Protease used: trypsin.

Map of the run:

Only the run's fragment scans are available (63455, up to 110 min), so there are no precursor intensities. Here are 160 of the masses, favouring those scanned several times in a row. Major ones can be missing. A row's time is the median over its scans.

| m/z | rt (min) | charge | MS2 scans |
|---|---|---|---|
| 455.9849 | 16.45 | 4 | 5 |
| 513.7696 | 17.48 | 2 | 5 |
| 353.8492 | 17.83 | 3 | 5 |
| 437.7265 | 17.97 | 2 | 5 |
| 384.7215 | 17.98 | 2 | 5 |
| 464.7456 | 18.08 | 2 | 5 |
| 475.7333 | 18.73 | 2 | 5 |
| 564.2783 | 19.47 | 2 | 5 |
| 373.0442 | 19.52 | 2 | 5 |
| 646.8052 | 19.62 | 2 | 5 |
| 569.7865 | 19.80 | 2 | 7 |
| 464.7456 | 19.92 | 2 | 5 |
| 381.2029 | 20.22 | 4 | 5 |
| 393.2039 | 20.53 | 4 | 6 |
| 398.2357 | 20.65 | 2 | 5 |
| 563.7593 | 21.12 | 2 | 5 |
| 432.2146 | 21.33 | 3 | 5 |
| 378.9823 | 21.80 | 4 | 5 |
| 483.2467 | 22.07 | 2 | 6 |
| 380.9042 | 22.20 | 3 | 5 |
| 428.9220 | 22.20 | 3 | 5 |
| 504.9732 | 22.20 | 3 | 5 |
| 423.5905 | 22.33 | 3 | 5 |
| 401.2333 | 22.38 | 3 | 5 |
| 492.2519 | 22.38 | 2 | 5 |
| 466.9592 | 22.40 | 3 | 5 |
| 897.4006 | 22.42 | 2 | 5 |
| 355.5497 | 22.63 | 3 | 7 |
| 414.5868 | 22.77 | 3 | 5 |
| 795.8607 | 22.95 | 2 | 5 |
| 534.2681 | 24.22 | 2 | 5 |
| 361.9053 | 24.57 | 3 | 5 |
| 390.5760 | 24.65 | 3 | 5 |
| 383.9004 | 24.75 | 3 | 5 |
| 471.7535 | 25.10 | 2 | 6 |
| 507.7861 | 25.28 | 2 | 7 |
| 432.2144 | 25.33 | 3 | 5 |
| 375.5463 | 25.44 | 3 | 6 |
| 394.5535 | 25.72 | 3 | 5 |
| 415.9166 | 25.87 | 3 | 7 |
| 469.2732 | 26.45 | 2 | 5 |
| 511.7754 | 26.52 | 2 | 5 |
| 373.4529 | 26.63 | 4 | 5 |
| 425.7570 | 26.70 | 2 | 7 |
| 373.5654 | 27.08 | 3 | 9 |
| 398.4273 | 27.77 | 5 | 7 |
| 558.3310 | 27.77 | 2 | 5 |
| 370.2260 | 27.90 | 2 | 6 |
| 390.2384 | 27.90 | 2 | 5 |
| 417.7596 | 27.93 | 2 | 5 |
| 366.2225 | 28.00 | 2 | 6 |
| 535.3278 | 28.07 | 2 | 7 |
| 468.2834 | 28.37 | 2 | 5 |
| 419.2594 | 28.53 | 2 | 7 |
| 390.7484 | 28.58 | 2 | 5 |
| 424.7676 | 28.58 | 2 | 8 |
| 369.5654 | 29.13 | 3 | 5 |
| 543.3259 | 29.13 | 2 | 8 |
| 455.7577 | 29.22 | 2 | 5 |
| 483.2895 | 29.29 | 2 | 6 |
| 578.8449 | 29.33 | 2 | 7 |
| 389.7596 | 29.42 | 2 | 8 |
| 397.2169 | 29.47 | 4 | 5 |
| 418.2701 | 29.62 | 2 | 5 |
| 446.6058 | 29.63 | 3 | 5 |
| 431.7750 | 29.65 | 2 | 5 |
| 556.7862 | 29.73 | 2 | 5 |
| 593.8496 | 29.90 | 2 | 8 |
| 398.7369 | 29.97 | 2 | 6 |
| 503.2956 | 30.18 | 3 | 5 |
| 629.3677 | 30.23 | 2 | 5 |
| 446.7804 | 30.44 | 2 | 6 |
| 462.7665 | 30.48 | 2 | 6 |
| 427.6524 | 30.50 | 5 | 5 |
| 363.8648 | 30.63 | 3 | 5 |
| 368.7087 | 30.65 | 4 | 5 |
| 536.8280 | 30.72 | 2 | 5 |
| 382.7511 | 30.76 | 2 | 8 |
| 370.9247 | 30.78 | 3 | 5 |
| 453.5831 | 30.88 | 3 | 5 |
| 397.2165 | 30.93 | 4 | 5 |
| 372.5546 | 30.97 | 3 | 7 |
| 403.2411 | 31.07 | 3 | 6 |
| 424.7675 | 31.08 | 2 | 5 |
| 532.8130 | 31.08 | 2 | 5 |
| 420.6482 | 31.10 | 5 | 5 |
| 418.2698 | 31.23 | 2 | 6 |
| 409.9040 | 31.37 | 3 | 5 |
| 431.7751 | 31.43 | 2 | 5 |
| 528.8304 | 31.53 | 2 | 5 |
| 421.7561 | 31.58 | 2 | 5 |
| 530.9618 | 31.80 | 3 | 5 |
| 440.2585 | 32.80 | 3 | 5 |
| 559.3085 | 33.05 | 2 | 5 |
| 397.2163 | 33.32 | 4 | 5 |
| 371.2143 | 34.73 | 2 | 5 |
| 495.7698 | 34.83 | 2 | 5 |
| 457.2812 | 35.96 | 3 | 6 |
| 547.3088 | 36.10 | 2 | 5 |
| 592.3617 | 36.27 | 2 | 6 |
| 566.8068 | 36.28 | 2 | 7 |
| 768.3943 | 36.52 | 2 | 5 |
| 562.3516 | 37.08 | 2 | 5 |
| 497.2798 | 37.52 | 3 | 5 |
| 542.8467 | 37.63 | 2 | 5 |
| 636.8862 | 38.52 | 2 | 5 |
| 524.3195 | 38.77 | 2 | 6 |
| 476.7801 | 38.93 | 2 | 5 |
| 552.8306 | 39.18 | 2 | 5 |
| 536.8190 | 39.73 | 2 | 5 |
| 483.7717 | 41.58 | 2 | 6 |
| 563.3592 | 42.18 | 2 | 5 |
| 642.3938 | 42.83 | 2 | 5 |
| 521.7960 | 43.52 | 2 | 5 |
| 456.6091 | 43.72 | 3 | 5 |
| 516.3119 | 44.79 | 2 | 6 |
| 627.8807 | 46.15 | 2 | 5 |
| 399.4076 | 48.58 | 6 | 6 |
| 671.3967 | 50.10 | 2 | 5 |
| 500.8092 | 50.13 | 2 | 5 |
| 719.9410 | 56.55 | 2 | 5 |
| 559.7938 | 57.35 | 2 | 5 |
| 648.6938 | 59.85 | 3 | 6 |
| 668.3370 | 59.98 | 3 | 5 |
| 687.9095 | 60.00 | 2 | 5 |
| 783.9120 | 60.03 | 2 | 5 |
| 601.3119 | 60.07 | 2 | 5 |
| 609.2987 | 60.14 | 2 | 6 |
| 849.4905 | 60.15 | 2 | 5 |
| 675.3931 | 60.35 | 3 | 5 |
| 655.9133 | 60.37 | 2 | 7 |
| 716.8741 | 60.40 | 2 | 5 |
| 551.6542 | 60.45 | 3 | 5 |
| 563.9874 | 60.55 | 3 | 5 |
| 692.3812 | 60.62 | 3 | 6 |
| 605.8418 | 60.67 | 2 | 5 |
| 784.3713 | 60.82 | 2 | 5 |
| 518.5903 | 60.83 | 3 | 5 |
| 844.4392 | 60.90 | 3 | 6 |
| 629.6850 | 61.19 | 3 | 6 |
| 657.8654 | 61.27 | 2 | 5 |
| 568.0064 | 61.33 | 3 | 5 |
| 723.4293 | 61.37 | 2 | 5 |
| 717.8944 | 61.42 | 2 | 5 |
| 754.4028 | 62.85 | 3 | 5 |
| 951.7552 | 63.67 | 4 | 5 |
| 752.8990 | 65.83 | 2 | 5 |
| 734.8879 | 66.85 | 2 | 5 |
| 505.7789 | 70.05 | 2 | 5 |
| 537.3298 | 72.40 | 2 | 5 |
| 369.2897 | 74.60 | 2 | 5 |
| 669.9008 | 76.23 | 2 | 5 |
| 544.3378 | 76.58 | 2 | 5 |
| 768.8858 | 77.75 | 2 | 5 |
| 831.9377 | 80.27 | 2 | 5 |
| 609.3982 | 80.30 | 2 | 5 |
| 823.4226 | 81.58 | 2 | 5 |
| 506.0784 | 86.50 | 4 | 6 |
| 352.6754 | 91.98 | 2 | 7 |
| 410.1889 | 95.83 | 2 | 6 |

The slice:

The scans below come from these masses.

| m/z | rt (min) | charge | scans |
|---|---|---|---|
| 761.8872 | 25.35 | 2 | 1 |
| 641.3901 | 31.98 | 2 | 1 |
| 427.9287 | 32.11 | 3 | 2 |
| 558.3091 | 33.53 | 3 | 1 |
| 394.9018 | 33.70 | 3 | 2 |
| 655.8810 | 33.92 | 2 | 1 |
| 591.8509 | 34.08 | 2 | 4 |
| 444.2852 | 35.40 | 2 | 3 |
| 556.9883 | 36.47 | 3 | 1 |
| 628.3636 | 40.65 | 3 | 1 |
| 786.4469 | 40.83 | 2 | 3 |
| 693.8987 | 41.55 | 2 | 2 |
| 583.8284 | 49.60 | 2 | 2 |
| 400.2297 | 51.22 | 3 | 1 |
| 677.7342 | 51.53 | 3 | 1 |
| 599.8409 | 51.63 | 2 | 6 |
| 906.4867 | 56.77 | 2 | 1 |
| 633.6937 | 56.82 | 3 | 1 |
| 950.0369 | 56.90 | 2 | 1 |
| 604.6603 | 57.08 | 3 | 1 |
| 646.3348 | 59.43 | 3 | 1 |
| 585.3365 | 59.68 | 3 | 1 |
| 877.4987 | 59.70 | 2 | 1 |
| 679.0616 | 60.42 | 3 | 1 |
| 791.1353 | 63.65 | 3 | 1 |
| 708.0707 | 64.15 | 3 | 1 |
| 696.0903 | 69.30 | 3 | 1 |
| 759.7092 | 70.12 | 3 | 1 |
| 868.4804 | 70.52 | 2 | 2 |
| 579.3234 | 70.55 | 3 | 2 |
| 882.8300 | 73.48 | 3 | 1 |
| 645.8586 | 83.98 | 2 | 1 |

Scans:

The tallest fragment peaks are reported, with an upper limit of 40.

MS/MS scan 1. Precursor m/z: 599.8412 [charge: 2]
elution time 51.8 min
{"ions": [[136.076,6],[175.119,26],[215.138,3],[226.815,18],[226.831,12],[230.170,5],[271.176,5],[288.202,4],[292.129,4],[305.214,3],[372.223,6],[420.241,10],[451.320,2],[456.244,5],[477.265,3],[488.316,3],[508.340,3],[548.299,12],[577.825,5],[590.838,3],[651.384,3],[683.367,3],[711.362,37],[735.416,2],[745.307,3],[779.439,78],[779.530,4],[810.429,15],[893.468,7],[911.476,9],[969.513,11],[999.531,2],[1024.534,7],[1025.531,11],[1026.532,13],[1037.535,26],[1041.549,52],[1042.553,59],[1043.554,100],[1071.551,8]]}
Assignments: y1 (175.12), y2 (288.20), y4 (488.32), y5 (651.38), y7 (779.44), b1 (420.24), b2 (477.27), b3 (548.30), b4 (711.36), b5 (810.43), b6 (911.48), y2-NH3 (271.18), y3-NH3 (372.22), b6-H2O (893.47), a4 (683.37), precursor-H2O++ (590.84), int. GAY (292.13), Imm-Y (136.08), cleaved tag (305.21)
Sequences that fit:
1. [TMTpro]-DGAYVTLR: 0.99

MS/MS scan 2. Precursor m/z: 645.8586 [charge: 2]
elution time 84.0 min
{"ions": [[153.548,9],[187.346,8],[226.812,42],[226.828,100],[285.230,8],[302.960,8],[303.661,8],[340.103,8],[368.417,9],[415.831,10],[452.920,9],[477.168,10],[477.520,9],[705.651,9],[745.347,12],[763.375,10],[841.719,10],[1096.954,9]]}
Assignments: none
Sequences that fit: unidentified

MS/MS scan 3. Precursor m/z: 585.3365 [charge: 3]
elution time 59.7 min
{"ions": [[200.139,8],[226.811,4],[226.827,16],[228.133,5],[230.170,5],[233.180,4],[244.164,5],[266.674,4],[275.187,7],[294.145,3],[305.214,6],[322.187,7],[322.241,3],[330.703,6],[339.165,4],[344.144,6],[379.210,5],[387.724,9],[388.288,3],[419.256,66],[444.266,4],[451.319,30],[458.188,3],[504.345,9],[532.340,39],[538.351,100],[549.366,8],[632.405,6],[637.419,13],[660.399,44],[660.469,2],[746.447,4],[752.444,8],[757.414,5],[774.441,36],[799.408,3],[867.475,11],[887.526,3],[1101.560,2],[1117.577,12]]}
Assignments: y1 (451.32), y2 (538.35), y3 (637.42), y4 (752.44), y5 (867.48), b1 (419.26), b2 (532.34), b3 (660.40), b4 (774.44), b5 (887.53), b7 (1117.58), b4-NH3 (757.41), a2 (504.35), a3 (632.41), a4 (746.45), int. NL-CO (200.14), int. NL (228.13), int. LDD (344.14), int. NLDD (458.19), cleaved tag (305.21)
Sequences that fit:
1. [TMTpro]-NLQNLDDVSK[TMTpro]: 0.99

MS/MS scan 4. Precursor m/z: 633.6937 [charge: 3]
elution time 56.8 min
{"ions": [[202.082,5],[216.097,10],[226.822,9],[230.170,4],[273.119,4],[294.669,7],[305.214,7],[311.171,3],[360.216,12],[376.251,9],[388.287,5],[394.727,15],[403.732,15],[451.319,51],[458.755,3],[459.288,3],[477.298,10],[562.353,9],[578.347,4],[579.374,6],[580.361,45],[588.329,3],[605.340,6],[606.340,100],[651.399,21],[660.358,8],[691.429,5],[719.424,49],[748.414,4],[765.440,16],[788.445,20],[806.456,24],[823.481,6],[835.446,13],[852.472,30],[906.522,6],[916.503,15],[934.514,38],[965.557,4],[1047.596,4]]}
Assignments: y1 (451.32), y2 (580.36), y3 (651.40), y4 (765.44), y5 (852.47), y6 (965.56), b1 (376.25), b2 (477.30), b3 (606.34), b4 (719.42), b5 (806.46), b6 (934.51), b7 (1047.60), y2-H2O (562.35), y4-NH3 (748.41), y5-NH3 (835.45), b2-H2O (459.29), b3-H2O (588.33), b5-H2O (788.45), b6-H2O (916.50), a3 (578.35), a4 (691.43), a6 (906.52), int. SN (202.08), int. SQ (216.10), int. SNA (273.12), cleaved tag (305.21)
Sequences that fit:
1. [TMTpro]-ATEISQISNAEK[TMTpro]: 0.99

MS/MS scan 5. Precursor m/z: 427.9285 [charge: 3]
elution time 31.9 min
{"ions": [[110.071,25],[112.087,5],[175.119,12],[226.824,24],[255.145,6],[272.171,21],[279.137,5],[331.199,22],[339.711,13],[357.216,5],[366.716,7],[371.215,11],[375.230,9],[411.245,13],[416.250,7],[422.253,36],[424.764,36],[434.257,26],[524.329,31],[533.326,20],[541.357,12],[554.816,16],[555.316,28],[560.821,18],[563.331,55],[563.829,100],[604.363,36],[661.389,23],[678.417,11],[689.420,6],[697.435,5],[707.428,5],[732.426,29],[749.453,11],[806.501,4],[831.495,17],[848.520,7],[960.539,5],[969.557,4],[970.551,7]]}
Assignments: y1 (175.12), y2 (272.17), y4 (541.36), y5 (678.42), y5++ (339.71), y6 (749.45), y6++ (375.23), y7 (848.52), y7++ (424.76), b1 (434.26), b2 (533.33), b3 (604.36), b4++ (371.22), y2-NH3 (255.15), y3-NH3 (411.25), y4-NH3 (524.33), y5-NH3 (661.39), y5-NH3++ (331.20), y6-NH3 (732.43), y6-NH3++ (366.72), y7-NH3 (831.50), y7-NH3++ (416.25), precursor-NH3+++ (422.25), Imm-H (110.07), Imm-R-NH3 (112.09)
Sequences that fit:
1. [TMTpro]-EVAHLRPR: 0.99

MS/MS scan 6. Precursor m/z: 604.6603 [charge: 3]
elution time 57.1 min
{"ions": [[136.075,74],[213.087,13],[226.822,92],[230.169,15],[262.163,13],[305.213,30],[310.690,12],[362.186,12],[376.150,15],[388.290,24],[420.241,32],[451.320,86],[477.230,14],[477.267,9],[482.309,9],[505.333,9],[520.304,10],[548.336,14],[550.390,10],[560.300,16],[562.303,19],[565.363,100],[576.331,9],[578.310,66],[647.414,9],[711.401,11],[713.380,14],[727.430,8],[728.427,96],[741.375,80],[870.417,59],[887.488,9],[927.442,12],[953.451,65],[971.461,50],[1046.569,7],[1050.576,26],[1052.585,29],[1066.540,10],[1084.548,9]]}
Assignments: y1 (451.32), y2 (565.36), y3 (728.43), b1 (420.24), b2 (477.27), b3 (578.31), b4 (741.38), b5 (870.42), b6 (971.46), b7 (1084.55), y2-NH3 (548.34), y3-NH3 (711.40), b3-H2O (560.30), b6-H2O (953.45), b7-H2O (1066.54), a4 (713.38), Imm-Y (136.08), cleaved tag (305.21)
Sequences that fit:
1. [TMTpro]-DGTYETIYNK[TMTpro]: 0.99

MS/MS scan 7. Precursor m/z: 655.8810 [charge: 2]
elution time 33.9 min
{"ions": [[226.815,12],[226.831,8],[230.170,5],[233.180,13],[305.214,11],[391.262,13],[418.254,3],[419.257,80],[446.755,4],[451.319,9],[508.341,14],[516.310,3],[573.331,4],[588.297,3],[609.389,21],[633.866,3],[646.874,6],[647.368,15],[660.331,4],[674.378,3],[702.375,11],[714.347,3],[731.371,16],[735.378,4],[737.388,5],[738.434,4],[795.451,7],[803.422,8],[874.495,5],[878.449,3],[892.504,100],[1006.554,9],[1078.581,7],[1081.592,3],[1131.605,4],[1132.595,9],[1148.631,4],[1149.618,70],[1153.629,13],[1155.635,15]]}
Assignments: y1 (451.32), y2 (508.34), y3 (609.39), y4 (738.43), y5 (795.45), y6 (892.50), y6++ (446.76), b1 (419.26), b2 (516.31), b3 (573.33), b4 (702.38), b5 (803.42), y6-H2O (874.50), a1 (391.26), a4 (674.38), precursor-H2O++ (646.87), precursor-NH3++ (647.37), cleaved tag (305.21)
Sequences that fit:
1. [TMTpro]-NPGETGK[TMTpro]: 0.99

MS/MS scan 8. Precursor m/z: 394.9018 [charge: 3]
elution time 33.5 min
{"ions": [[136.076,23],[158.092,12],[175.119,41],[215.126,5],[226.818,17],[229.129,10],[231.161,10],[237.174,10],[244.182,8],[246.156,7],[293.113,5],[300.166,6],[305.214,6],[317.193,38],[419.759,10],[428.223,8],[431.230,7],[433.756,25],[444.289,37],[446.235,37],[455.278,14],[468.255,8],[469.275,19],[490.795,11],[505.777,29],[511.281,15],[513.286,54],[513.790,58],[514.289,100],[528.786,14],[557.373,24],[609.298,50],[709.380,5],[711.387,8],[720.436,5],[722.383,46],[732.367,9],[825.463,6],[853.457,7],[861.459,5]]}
Assignments: y1 (175.12), y2 (246.16), y3 (317.19), y4 (446.24), y5 (609.30), y6 (722.38), b1++ (231.16), b4++ (433.76), b5++ (469.28), y1-NH3 (158.09), y2-NH3 (229.13), y3-NH3 (300.17), y4-H2O (428.22), b2-NH3 (557.37), b3-NH3 (720.44), int. YE (293.11), Imm-Y (136.08), cleaved tag (305.21)
Sequences that fit:
1. [TMTpro]-RIYEAAR: 0.99

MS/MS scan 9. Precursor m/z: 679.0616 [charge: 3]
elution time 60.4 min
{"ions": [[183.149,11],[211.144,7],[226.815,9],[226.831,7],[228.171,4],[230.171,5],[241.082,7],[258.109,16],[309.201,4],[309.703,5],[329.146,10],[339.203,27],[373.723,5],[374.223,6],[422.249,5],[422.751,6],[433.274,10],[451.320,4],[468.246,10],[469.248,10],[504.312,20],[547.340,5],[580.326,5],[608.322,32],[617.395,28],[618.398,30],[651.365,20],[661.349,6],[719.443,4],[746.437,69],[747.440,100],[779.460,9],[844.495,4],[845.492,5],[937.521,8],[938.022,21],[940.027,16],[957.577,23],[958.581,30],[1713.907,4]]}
Assignments: y1 (451.32), y5 (779.46), b2 (547.34)
Sequences that fit:
1. [TMTpro]-EIPDRIEVPSGSK[TMTpro]: 0.90

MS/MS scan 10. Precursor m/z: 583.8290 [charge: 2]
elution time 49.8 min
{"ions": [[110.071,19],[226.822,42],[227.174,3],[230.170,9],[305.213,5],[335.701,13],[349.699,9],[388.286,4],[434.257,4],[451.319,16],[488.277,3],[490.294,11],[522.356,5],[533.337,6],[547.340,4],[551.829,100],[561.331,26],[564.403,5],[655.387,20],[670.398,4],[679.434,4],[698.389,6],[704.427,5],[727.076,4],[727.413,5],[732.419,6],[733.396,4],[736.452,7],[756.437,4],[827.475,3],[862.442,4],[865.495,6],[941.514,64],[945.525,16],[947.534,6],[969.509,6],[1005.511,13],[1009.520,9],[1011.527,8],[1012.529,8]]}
Assignments: y6 (733.40), b1 (434.26), b2 (547.34), b4 (732.42), a4 (704.43), precursor-CH4SO++ (551.83), cleaved tag (305.21)
Sequences that fit:
1. [TMTpro]-ELANLM[Oxidation]R: 0.90
Likely co-fragmented peptide: [TMTpro]-GQAHWEGDIK[TMTpro] (3+), giving y1 (451.32), b2 (490.29), b3 (561.33), y2 (564.40), y3 (679.43), b4 (698.39), y4 (736.45), y5 (865.50)

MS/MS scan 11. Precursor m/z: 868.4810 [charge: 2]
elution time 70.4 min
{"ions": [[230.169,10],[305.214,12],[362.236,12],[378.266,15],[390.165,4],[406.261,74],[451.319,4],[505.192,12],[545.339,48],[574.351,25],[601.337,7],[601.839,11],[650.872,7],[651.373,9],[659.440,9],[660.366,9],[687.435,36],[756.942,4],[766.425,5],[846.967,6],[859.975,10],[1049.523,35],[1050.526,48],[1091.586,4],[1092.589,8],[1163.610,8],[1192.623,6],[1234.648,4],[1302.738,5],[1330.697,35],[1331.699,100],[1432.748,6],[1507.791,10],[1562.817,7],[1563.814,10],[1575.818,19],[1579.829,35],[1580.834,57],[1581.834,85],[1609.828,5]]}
Assignments: y5 (545.34), y6 (660.37), y9 (1049.52), y12 (1330.70), b1 (406.26), b3 (574.35), b4 (687.44), a1 (378.27), a4 (659.44), int. PYE (390.17), int. PYED (505.19), cleaved tag (305.21)
Sequences that fit:
1. [TMTpro]-TPAIPYEDLSVAR: 0.90

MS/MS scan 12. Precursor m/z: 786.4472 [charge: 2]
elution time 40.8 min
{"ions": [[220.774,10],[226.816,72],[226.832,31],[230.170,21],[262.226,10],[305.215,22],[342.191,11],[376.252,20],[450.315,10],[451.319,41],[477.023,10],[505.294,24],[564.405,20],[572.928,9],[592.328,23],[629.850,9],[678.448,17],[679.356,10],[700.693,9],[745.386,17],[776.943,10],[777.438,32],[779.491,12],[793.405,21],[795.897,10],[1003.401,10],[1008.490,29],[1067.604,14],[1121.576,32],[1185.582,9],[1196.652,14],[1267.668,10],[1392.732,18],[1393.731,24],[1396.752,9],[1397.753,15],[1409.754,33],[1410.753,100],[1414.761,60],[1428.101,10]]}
Assignments: y1 (451.32), y2 (564.41), y3 (678.45), y4 (779.49), y7 (1067.60), y8 (1196.65), b1 (376.25), b2 (505.29), b3 (592.33), b4 (679.36), b5 (793.41), b7 (1008.49), b8 (1121.58), precursor-H2O++ (777.44), cleaved tag (305.22)
Sequences that fit:
1. [TMTpro]-AESSNTNLK[TMTpro]: 0.99

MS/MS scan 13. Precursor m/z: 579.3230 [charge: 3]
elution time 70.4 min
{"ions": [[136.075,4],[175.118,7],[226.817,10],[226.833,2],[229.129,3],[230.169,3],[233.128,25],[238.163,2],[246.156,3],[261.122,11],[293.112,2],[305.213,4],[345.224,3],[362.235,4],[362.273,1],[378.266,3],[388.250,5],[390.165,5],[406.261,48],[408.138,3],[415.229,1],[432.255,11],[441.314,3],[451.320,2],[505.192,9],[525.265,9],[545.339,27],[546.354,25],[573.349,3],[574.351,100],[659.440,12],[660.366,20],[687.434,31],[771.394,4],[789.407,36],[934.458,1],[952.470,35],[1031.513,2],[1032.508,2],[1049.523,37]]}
Same neutral mass as scan 11, at another charge and at about the same time. The peaks in common include that scan's b1, b3, b4, y5, y6 and y9.
Assignments: y1 (175.12), y2 (246.16), y3 (345.22), y4 (432.26), y5 (545.34), y6 (660.37), y7 (789.41), y8 (952.47), y9 (1049.52), y9++ (525.27), b1 (406.26), b3 (574.35), b4 (687.43), y2-NH3 (229.13), y4-NH3 (415.23), y7-H2O (771.39), y8-H2O (934.46), y9-H2O (1031.51), a1 (378.27), a3 (546.35), a4 (659.44), int. PY-CO (233.13), int. PY (261.12), int. YE (293.11), int. PYE (390.17), int. YED (408.14), int. PYED (505.19), Imm-Y (136.08), cleaved tag (305.21), y9-H2O isotope (1032.51)
Sequences that fit:
1. [TMTpro]-TPAIPYEDLSVAR: 0.99

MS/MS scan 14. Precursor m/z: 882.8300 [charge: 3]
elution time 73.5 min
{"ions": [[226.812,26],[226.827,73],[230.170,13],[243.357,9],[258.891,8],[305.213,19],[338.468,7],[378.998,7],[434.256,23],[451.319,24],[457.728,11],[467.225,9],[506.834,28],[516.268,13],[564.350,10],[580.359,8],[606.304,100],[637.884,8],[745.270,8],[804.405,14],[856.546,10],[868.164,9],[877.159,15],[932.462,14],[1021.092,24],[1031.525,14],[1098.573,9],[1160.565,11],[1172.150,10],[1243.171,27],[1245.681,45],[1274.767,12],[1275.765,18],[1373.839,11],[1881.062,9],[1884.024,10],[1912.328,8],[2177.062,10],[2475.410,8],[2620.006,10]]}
Assignments: y1 (451.32), y2 (580.36), y3++ (506.83), y4++ (564.35), y5 (1274.77), y5++ (637.88), y6 (1373.84), y12++ (1021.09), b1 (434.26), b3 (606.30), b5 (804.41), b6 (932.46), b7 (1031.53), b8 (1160.57), b14++ (1098.57), precursor-NH3+++ (877.16), cleaved tag (305.21), y5 isotope (1275.77)
Sequences that fit:
1. [TMTpro]-EGDPTQVELVFDK[TMTpro]EK[TMTpro]: 0.99

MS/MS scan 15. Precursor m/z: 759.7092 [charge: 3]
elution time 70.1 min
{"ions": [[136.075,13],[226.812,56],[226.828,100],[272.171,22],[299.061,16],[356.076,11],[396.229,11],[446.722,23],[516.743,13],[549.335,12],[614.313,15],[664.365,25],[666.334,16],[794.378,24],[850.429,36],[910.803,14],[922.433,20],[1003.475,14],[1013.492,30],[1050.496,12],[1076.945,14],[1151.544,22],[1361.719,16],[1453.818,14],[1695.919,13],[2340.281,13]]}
Assignments: y6 (794.38), y7 (922.43), y8 (1050.50), y9 (1151.54), b2 (549.34), b3 (664.37), b5 (850.43), b6 (1013.49), y8-H2O++ (516.74), Imm-Y (136.08)
Sequences that fit:
1. [TMTpro]-MLDEGYITQQQFDQTR: 0.99

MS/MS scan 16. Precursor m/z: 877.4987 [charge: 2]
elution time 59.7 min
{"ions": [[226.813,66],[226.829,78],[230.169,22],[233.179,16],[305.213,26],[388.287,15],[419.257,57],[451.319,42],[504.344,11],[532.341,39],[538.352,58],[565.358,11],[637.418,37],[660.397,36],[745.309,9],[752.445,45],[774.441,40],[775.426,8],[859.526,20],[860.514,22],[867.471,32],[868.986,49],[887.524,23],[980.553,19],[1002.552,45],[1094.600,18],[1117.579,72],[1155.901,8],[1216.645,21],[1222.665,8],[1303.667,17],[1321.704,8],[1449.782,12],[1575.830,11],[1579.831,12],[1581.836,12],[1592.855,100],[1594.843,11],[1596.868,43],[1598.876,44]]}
Same neutral mass as scan 3, at another charge and at about the same time. Shared peaks include that scan's b4, b5, b7, y1, y2, y3, y4 and y5.
Assignments: y1 (451.32), y2 (538.35), y3 (637.42), y4 (752.45), y5 (867.47), y6 (980.55), y7 (1094.60), y8 (1222.67), b1 (419.26), b2 (532.34), b3 (660.40), b4 (774.44), b5 (887.52), b6 (1002.55), b7 (1117.58), b8 (1216.65), b9 (1303.67), a2 (504.34), a5 (859.53), precursor-NH3++ (868.99), cleaved tag (305.21)
Sequences that fit:
1. [TMTpro]-NLQNLDDVSK[TMTpro]: 0.99

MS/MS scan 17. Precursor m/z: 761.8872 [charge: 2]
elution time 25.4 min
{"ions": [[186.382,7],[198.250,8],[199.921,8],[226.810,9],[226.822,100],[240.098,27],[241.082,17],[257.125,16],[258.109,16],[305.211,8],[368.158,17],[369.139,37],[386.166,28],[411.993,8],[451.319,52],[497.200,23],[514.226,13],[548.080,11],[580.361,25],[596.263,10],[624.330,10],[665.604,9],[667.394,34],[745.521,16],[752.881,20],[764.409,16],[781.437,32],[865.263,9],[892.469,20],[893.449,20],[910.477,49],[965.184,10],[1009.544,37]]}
Assignments: y1 (451.32), y2 (580.36), y3 (667.39), y4 (781.44), y5 (910.48), y6 (1009.54), b2 (258.11), b3 (386.17), b4 (514.23), y4-NH3 (764.41), y5-H2O (892.47), y5-NH3 (893.45), y8-H2O++ (624.33), b2-H2O (240.10), b2-NH3 (241.08), b3-H2O (368.16), b3-NH3 (369.14), b4-NH3 (497.20), b5-NH3 (596.26), precursor-H2O++ (752.88), int. QQ (257.13)
Sequences that fit:
1. QEQQVENSEK[TMTpro]: 0.99

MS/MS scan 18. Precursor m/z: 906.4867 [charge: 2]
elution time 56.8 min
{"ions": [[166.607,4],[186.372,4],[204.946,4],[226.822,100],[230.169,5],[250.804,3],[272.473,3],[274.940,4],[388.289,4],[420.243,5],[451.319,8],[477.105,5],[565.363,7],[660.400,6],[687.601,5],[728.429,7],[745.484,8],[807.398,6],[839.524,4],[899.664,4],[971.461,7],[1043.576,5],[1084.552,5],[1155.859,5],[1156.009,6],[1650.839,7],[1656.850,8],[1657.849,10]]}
The same neutral mass as scan 6, at another charge and at about the same time. The peaks in common include that scan's b1, b6, b7, y1, y2 and y3.
Assignments: y1 (451.32), y2 (565.36), y3 (728.43), b1 (420.24), b6 (971.46), b7 (1084.55)
Sequences that fit:
1. [TMTpro]-DGTYETIYNK[TMTpro]: 0.99

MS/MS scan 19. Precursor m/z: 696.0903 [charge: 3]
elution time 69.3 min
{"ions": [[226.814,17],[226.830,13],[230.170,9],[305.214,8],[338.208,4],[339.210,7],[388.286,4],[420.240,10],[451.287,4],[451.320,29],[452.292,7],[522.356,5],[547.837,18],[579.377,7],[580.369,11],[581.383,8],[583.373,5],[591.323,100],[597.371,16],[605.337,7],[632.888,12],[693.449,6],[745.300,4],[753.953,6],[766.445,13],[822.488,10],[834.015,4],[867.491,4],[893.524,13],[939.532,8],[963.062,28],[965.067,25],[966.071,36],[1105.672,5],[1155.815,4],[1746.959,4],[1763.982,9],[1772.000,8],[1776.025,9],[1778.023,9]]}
Assignments: y1 (451.32), y3 (693.45), y4 (822.49), y5 (893.52), y7 (1105.67), y9++ (834.02), b1 (420.24), b4++ (547.84), b5++ (597.37), b6++ (632.89), b8++ (753.95), cleaved tag (305.21)
Sequences that fit:
1. [TMTpro]-DEK[TMTpro]LVAELEK[TMTpro]: 0.99

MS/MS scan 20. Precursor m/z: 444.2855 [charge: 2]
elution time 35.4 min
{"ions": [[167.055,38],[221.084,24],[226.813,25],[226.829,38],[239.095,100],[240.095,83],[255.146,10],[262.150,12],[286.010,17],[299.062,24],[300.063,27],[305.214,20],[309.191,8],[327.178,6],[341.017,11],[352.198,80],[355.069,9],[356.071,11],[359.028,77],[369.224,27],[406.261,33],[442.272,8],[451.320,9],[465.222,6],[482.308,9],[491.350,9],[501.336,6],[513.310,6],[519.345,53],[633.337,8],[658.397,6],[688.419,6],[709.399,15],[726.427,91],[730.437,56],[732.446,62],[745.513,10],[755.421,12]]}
Assignments: none
Sequences that fit: no confident match

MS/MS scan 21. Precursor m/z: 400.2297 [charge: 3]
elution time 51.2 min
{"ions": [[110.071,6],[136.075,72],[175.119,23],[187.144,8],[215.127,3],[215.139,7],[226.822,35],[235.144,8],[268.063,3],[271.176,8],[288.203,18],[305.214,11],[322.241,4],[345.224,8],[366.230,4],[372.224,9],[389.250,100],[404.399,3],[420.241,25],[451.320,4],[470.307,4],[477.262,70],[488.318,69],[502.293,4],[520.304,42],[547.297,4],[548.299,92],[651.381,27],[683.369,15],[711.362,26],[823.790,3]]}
Same neutral mass as scan 1, in a different charge state. The peaks in common include that scan's b1, b2, b3, b4, y1, y2, y4 and y5.
Assignments: y1 (175.12), y2 (288.20), y3 (389.25), y4 (488.32), y5 (651.38), b1 (420.24), b2 (477.26), b3 (548.30), b4 (711.36), y2-NH3 (271.18), y3-NH3 (372.22), y4-H2O (470.31), a3 (520.30), a4 (683.37), int. TL-CO (187.14), int. TL (215.14), Imm-Y (136.08), cleaved tag (305.21)
Sequences that fit:
1. [TMTpro]-DGAYVTLR: 0.99

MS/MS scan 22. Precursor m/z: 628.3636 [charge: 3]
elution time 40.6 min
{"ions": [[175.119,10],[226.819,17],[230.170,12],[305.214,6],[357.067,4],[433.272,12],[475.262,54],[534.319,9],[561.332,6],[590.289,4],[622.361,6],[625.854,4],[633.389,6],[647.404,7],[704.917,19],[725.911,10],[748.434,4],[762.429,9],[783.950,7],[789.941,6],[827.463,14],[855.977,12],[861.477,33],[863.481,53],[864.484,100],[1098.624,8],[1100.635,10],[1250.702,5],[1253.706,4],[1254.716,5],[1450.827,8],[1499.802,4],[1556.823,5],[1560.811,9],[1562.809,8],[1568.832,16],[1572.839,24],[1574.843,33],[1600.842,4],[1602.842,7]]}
Assignments: y1 (175.12), y5 (475.26), y6 (590.29), y8++ (561.33), y9 (1250.70), y9++ (625.85), y11 (1450.83), y11++ (725.91), b1 (433.27), b2 (534.32), b3 (633.39), b4 (762.43), b6++ (647.40), b7++ (704.92), b8++ (748.43), b9++ (783.95), precursor-H2O+++ (622.36), cleaved tag (305.21)
Sequences that fit:
1. [TMTpro]-QTVEVK[TMTpro]DSAAAR: 0.99

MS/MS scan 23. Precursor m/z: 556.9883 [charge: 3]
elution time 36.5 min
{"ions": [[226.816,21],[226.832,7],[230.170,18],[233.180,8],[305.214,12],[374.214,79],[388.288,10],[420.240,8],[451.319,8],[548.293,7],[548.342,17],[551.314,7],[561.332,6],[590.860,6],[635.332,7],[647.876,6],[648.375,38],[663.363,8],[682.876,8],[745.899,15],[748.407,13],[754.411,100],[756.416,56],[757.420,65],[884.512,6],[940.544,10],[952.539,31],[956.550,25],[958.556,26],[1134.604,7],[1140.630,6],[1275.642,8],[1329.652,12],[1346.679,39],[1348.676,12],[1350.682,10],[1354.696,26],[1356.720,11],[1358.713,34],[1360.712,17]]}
Assignments: y3 (374.21), y7++ (561.33), b2 (548.29), b3 (635.33), b4 (748.41), b5++ (590.86), b6++ (648.38), precursor-NH3+++ (551.31), cleaved tag (305.21)
Sequences that fit:
1. [TMTpro]-NESLK[TMTpro]DAQR: 0.98

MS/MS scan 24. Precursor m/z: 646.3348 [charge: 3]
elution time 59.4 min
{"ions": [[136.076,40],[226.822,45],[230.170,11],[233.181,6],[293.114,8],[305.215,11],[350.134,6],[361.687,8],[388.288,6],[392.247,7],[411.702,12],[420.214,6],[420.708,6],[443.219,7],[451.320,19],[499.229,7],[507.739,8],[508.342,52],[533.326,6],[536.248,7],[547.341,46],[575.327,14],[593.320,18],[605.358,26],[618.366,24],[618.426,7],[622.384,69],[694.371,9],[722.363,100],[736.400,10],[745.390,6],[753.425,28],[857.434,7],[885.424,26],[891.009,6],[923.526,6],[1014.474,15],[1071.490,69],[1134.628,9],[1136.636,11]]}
Assignments: y1 (451.32), y2 (508.34), y3 (622.38), y4 (753.43), y6 (923.53), b1 (392.25), b3 (593.32), b4 (722.36), b5 (885.42), b6 (1014.47), b7 (1071.49), y3-NH3 (605.36), y4-NH3 (736.40), a4 (694.37), a5 (857.43), int. EY (293.11), int. YEG (350.13), Imm-Y (136.08), cleaved tag (305.22)
Sequences that fit:
1. [TMTpro]-SSNEYEGLMNGK[TMTpro]: 0.99

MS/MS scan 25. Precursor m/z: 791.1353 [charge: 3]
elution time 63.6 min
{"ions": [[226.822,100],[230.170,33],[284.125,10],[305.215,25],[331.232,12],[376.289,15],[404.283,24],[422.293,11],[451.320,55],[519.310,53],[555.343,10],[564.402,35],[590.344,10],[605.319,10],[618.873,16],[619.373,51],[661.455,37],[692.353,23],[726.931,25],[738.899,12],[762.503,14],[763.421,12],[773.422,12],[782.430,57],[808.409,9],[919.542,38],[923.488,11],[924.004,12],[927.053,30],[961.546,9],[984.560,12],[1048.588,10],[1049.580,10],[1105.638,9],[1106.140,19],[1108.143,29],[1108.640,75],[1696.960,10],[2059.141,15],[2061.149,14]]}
Assignments: y1 (451.32), y2 (564.40), y5 (919.54), y6 (1048.59), y11++ (927.05), y12++ (984.56), b1 (404.28), b2 (519.31), b3 (590.34), b8++ (726.93), a1 (376.29), cleaved tag (305.22)
Sequences that fit:
1. [TMTpro]-VN[Deamidated]ASTLK[TMTpro]EPEEIK[TMTpro]: 0.99

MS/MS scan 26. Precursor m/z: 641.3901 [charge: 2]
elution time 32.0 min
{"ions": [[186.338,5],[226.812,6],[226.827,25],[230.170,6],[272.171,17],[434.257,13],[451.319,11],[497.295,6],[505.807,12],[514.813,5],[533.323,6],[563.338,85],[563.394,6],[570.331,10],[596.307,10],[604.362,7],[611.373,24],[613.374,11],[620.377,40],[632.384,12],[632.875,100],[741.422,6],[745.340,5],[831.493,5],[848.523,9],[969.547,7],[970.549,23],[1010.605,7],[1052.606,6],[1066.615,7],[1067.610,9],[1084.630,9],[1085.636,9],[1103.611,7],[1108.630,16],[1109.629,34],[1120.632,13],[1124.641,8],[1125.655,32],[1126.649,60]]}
Same neutral mass as scan 5, at another charge and at about the same time. Recurring here: that scan's b1, b2, b3, y2 and y7.
Assignments: y2 (272.17), y7 (848.52), b1 (434.26), b2 (533.32), b3 (604.36), b4 (741.42), b6 (1010.61), b6++ (505.81), y7-NH3 (831.49), b6-NH3++ (497.30), precursor-H2O++ (632.38), precursor-NH3++ (632.88)
Sequences that fit:
1. [TMTpro]-EVAHLRPR: 0.98

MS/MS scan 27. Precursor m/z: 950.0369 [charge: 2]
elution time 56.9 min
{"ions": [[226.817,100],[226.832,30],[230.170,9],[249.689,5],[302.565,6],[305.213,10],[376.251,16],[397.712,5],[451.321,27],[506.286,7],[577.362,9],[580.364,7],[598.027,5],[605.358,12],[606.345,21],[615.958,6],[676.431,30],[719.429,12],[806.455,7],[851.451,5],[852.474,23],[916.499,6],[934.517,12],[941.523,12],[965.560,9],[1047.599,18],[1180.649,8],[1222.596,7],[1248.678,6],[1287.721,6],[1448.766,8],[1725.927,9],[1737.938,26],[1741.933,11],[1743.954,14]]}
Same neutral mass as scan 4, at another charge and at about the same time. Recurring here: that scan's b4, b5, b6, b7, y1, y2, y5 and y6.
Assignments: y1 (451.32), y2 (580.36), y5 (852.47), y6 (965.56), y8 (1180.65), b1 (376.25), b3 (606.35), b4 (719.43), b5 (806.46), b6 (934.52), b7 (1047.60), b9 (1248.68), b11 (1448.77), b6-H2O (916.50), precursor-NH3++ (941.52), cleaved tag (305.21)
Sequences that fit:
1. [TMTpro]-ATEISQISNAEK[TMTpro]: 0.99

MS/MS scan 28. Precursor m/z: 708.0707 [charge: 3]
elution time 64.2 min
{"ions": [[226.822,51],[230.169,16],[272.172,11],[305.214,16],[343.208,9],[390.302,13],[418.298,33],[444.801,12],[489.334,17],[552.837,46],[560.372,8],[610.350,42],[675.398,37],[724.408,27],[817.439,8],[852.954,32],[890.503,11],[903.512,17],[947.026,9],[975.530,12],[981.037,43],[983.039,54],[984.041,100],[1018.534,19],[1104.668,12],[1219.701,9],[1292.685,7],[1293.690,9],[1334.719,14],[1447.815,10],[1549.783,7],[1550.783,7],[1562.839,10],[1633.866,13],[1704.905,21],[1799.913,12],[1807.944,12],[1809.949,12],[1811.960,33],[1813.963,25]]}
Assignments: y2 (272.17), y3 (343.21), y5++ (444.80), y7 (1104.67), y7++ (552.84), y8 (1219.70), y8++ (610.35), y9 (1334.72), y10 (1447.82), y10++ (724.41), y11 (1562.84), y12 (1633.87), y12++ (817.44), y13 (1704.91), y13++ (852.95), b1 (418.30), b2 (489.33), b3 (560.37), b4 (675.40), b6 (903.51), b7 (1018.53), b11++ (890.50), a1 (390.30), cleaved tag (305.21)
Sequences that fit:
1. [TMTpro]-IAADIDDSELK[TMTpro]APR: 0.99

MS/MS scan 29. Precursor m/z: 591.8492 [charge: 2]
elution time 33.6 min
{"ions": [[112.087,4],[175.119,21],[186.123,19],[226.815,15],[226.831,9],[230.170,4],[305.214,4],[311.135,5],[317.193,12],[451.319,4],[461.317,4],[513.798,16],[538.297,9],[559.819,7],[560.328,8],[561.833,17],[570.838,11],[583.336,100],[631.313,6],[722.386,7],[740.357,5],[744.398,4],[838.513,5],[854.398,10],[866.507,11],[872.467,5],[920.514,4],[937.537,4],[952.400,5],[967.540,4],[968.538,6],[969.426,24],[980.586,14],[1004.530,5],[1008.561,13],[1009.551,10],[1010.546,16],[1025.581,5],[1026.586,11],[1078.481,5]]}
Same neutral mass as scan 8, at another charge and at about the same time. The peaks in common include scan 8's y1, y3 and y6.
Assignments: y1 (175.12), y3 (317.19), y6 (722.39), b1 (461.32), b4 (866.51), b5 (937.54), b6 (1008.56), b5-NH3 (920.51), a4 (838.51), a6 (980.59), precursor-NH3++ (583.34), Imm-R-NH3 (112.09), cleaved tag (305.21)
Sequences that fit:
1. [TMTpro]-RIYEAAR: 0.85

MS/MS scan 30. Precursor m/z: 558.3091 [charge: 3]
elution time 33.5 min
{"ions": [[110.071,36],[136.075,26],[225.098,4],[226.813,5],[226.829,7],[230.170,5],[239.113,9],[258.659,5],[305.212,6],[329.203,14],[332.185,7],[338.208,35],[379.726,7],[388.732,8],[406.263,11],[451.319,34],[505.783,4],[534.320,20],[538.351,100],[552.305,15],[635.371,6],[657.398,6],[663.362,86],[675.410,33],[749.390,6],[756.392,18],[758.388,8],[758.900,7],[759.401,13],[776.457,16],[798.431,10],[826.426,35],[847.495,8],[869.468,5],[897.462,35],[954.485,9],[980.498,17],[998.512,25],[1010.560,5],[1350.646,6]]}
Assignments: y1 (451.32), y2 (538.35), y3 (675.41), y3++ (338.21), y4 (776.46), y4++ (388.73), y5 (847.50), y6 (1010.56), y6++ (505.78), b1 (406.26), b2 (534.32), b3 (663.36), b4 (826.43), b5 (897.46), b6 (998.51), y3-H2O (657.40), y3-H2O++ (329.20), y4-H2O++ (379.73), b6-H2O (980.50), a3 (635.37), a4 (798.43), a5 (869.47), precursor-H2O+++ (552.31), int. HS (225.10), int. TH (239.11), Imm-H (110.07), Imm-Y (136.08), cleaved tag (305.21)
Sequences that fit:
1. [TMTpro]-TQEYATHSK[TMTpro]: 0.99

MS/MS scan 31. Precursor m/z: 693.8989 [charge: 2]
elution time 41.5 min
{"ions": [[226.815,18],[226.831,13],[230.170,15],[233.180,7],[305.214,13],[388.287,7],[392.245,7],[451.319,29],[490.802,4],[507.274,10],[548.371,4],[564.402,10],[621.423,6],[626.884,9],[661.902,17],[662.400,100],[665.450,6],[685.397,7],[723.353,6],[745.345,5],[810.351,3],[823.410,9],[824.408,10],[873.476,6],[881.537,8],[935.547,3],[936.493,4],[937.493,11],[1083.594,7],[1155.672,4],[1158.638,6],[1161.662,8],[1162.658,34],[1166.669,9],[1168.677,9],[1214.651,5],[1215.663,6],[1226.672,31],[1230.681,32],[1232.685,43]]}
Assignments: y1 (451.32), y2 (564.40), y3 (621.42), y6 (935.55), b6 (936.49), precursor-CH4SO++ (661.90), precursor-NH3++ (685.40), cleaved tag (305.21)
Sequences that fit:
1. [TMTpro]-M[Oxidation]NEAGIK[TMTpro]: 0.90

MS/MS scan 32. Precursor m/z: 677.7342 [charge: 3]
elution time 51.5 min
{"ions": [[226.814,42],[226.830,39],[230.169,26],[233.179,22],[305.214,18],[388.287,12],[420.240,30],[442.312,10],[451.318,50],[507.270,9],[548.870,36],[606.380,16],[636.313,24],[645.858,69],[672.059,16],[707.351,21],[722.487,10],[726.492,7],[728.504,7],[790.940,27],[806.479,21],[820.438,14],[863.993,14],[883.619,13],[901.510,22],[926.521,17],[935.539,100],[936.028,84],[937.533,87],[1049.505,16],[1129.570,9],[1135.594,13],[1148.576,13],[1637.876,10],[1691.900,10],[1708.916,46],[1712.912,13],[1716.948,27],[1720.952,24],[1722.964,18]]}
Assignments: y1 (451.32), y2 (883.62), y2++ (442.31), y4++ (548.87), y5++ (606.38), y9++ (806.48), b1 (420.24), b2 (507.27), b3 (636.31), b4 (707.35), b5 (820.44), b7 (1049.51), b8 (1148.58), b9++ (790.94), precursor-NH3+++ (672.06), cleaved tag (305.21)
Sequences that fit:
1. [TMTpro]-DSEALDNVK[TMTpro]K[TMTpro]: 0.99

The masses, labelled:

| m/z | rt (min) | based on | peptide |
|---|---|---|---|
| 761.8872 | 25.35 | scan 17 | QEQQVENSEK[TMTpro] |
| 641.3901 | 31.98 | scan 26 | [TMTpro]-EVAHLRPR |
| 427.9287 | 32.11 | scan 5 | [TMTpro]-EVAHLRPR |
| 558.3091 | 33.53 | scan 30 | [TMTpro]-TQEYATHSK[TMTpro] |
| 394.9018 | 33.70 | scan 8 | [TMTpro]-RIYEAAR |
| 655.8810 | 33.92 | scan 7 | [TMTpro]-NPGETGK[TMTpro] |
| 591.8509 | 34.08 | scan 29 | [TMTpro]-RIYEAAR |
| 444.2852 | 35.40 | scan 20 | unknown |
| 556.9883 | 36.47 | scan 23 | [TMTpro]-NESLK[TMTpro]DAQR |
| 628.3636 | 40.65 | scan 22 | [TMTpro]-QTVEVK[TMTpro]DSAAAR |
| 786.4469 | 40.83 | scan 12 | [TMTpro]-AESSNTNLK[TMTpro] |
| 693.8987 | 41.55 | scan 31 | [TMTpro]-M[Oxidation]NEAGIK[TMTpro] |
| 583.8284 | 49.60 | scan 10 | [TMTpro]-ELANLM[Oxidation]R |
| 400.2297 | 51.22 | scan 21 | [TMTpro]-DGAYVTLR |
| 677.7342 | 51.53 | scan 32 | [TMTpro]-DSEALDNVK[TMTpro]K[TMTpro] |
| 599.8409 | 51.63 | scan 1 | [TMTpro]-DGAYVTLR |
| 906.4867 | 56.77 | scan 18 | [TMTpro]-DGTYETIYNK[TMTpro] |
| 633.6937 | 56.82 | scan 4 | [TMTpro]-ATEISQISNAEK[TMTpro] |
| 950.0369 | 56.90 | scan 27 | [TMTpro]-ATEISQISNAEK[TMTpro] |
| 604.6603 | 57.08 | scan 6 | [TMTpro]-DGTYETIYNK[TMTpro] |
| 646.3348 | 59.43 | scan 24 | [TMTpro]-SSNEYEGLMNGK[TMTpro] |
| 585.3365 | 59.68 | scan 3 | [TMTpro]-NLQNLDDVSK[TMTpro] |
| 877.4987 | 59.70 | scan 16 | [TMTpro]-NLQNLDDVSK[TMTpro] |
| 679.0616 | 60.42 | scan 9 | [TMTpro]-EIPDRIEVPSGSK[TMTpro] |
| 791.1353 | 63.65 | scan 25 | [TMTpro]-VN[Deamidated]ASTLK[TMTpro]EPEEIK[TMTpro] |
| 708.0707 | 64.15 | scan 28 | [TMTpro]-IAADIDDSELK[TMTpro]APR |
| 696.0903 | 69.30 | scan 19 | [TMTpro]-DEK[TMTpro]LVAELEK[TMTpro] |
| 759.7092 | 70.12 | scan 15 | [TMTpro]-MLDEGYITQQQFDQTR |
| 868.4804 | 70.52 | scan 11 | [TMTpro]-TPAIPYEDLSVAR |
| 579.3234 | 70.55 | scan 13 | [TMTpro]-TPAIPYEDLSVAR |
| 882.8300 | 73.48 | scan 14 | [TMTpro]-EGDPTQVELVFDK[TMTpro]EK[TMTpro] |
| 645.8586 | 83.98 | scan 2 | unknown |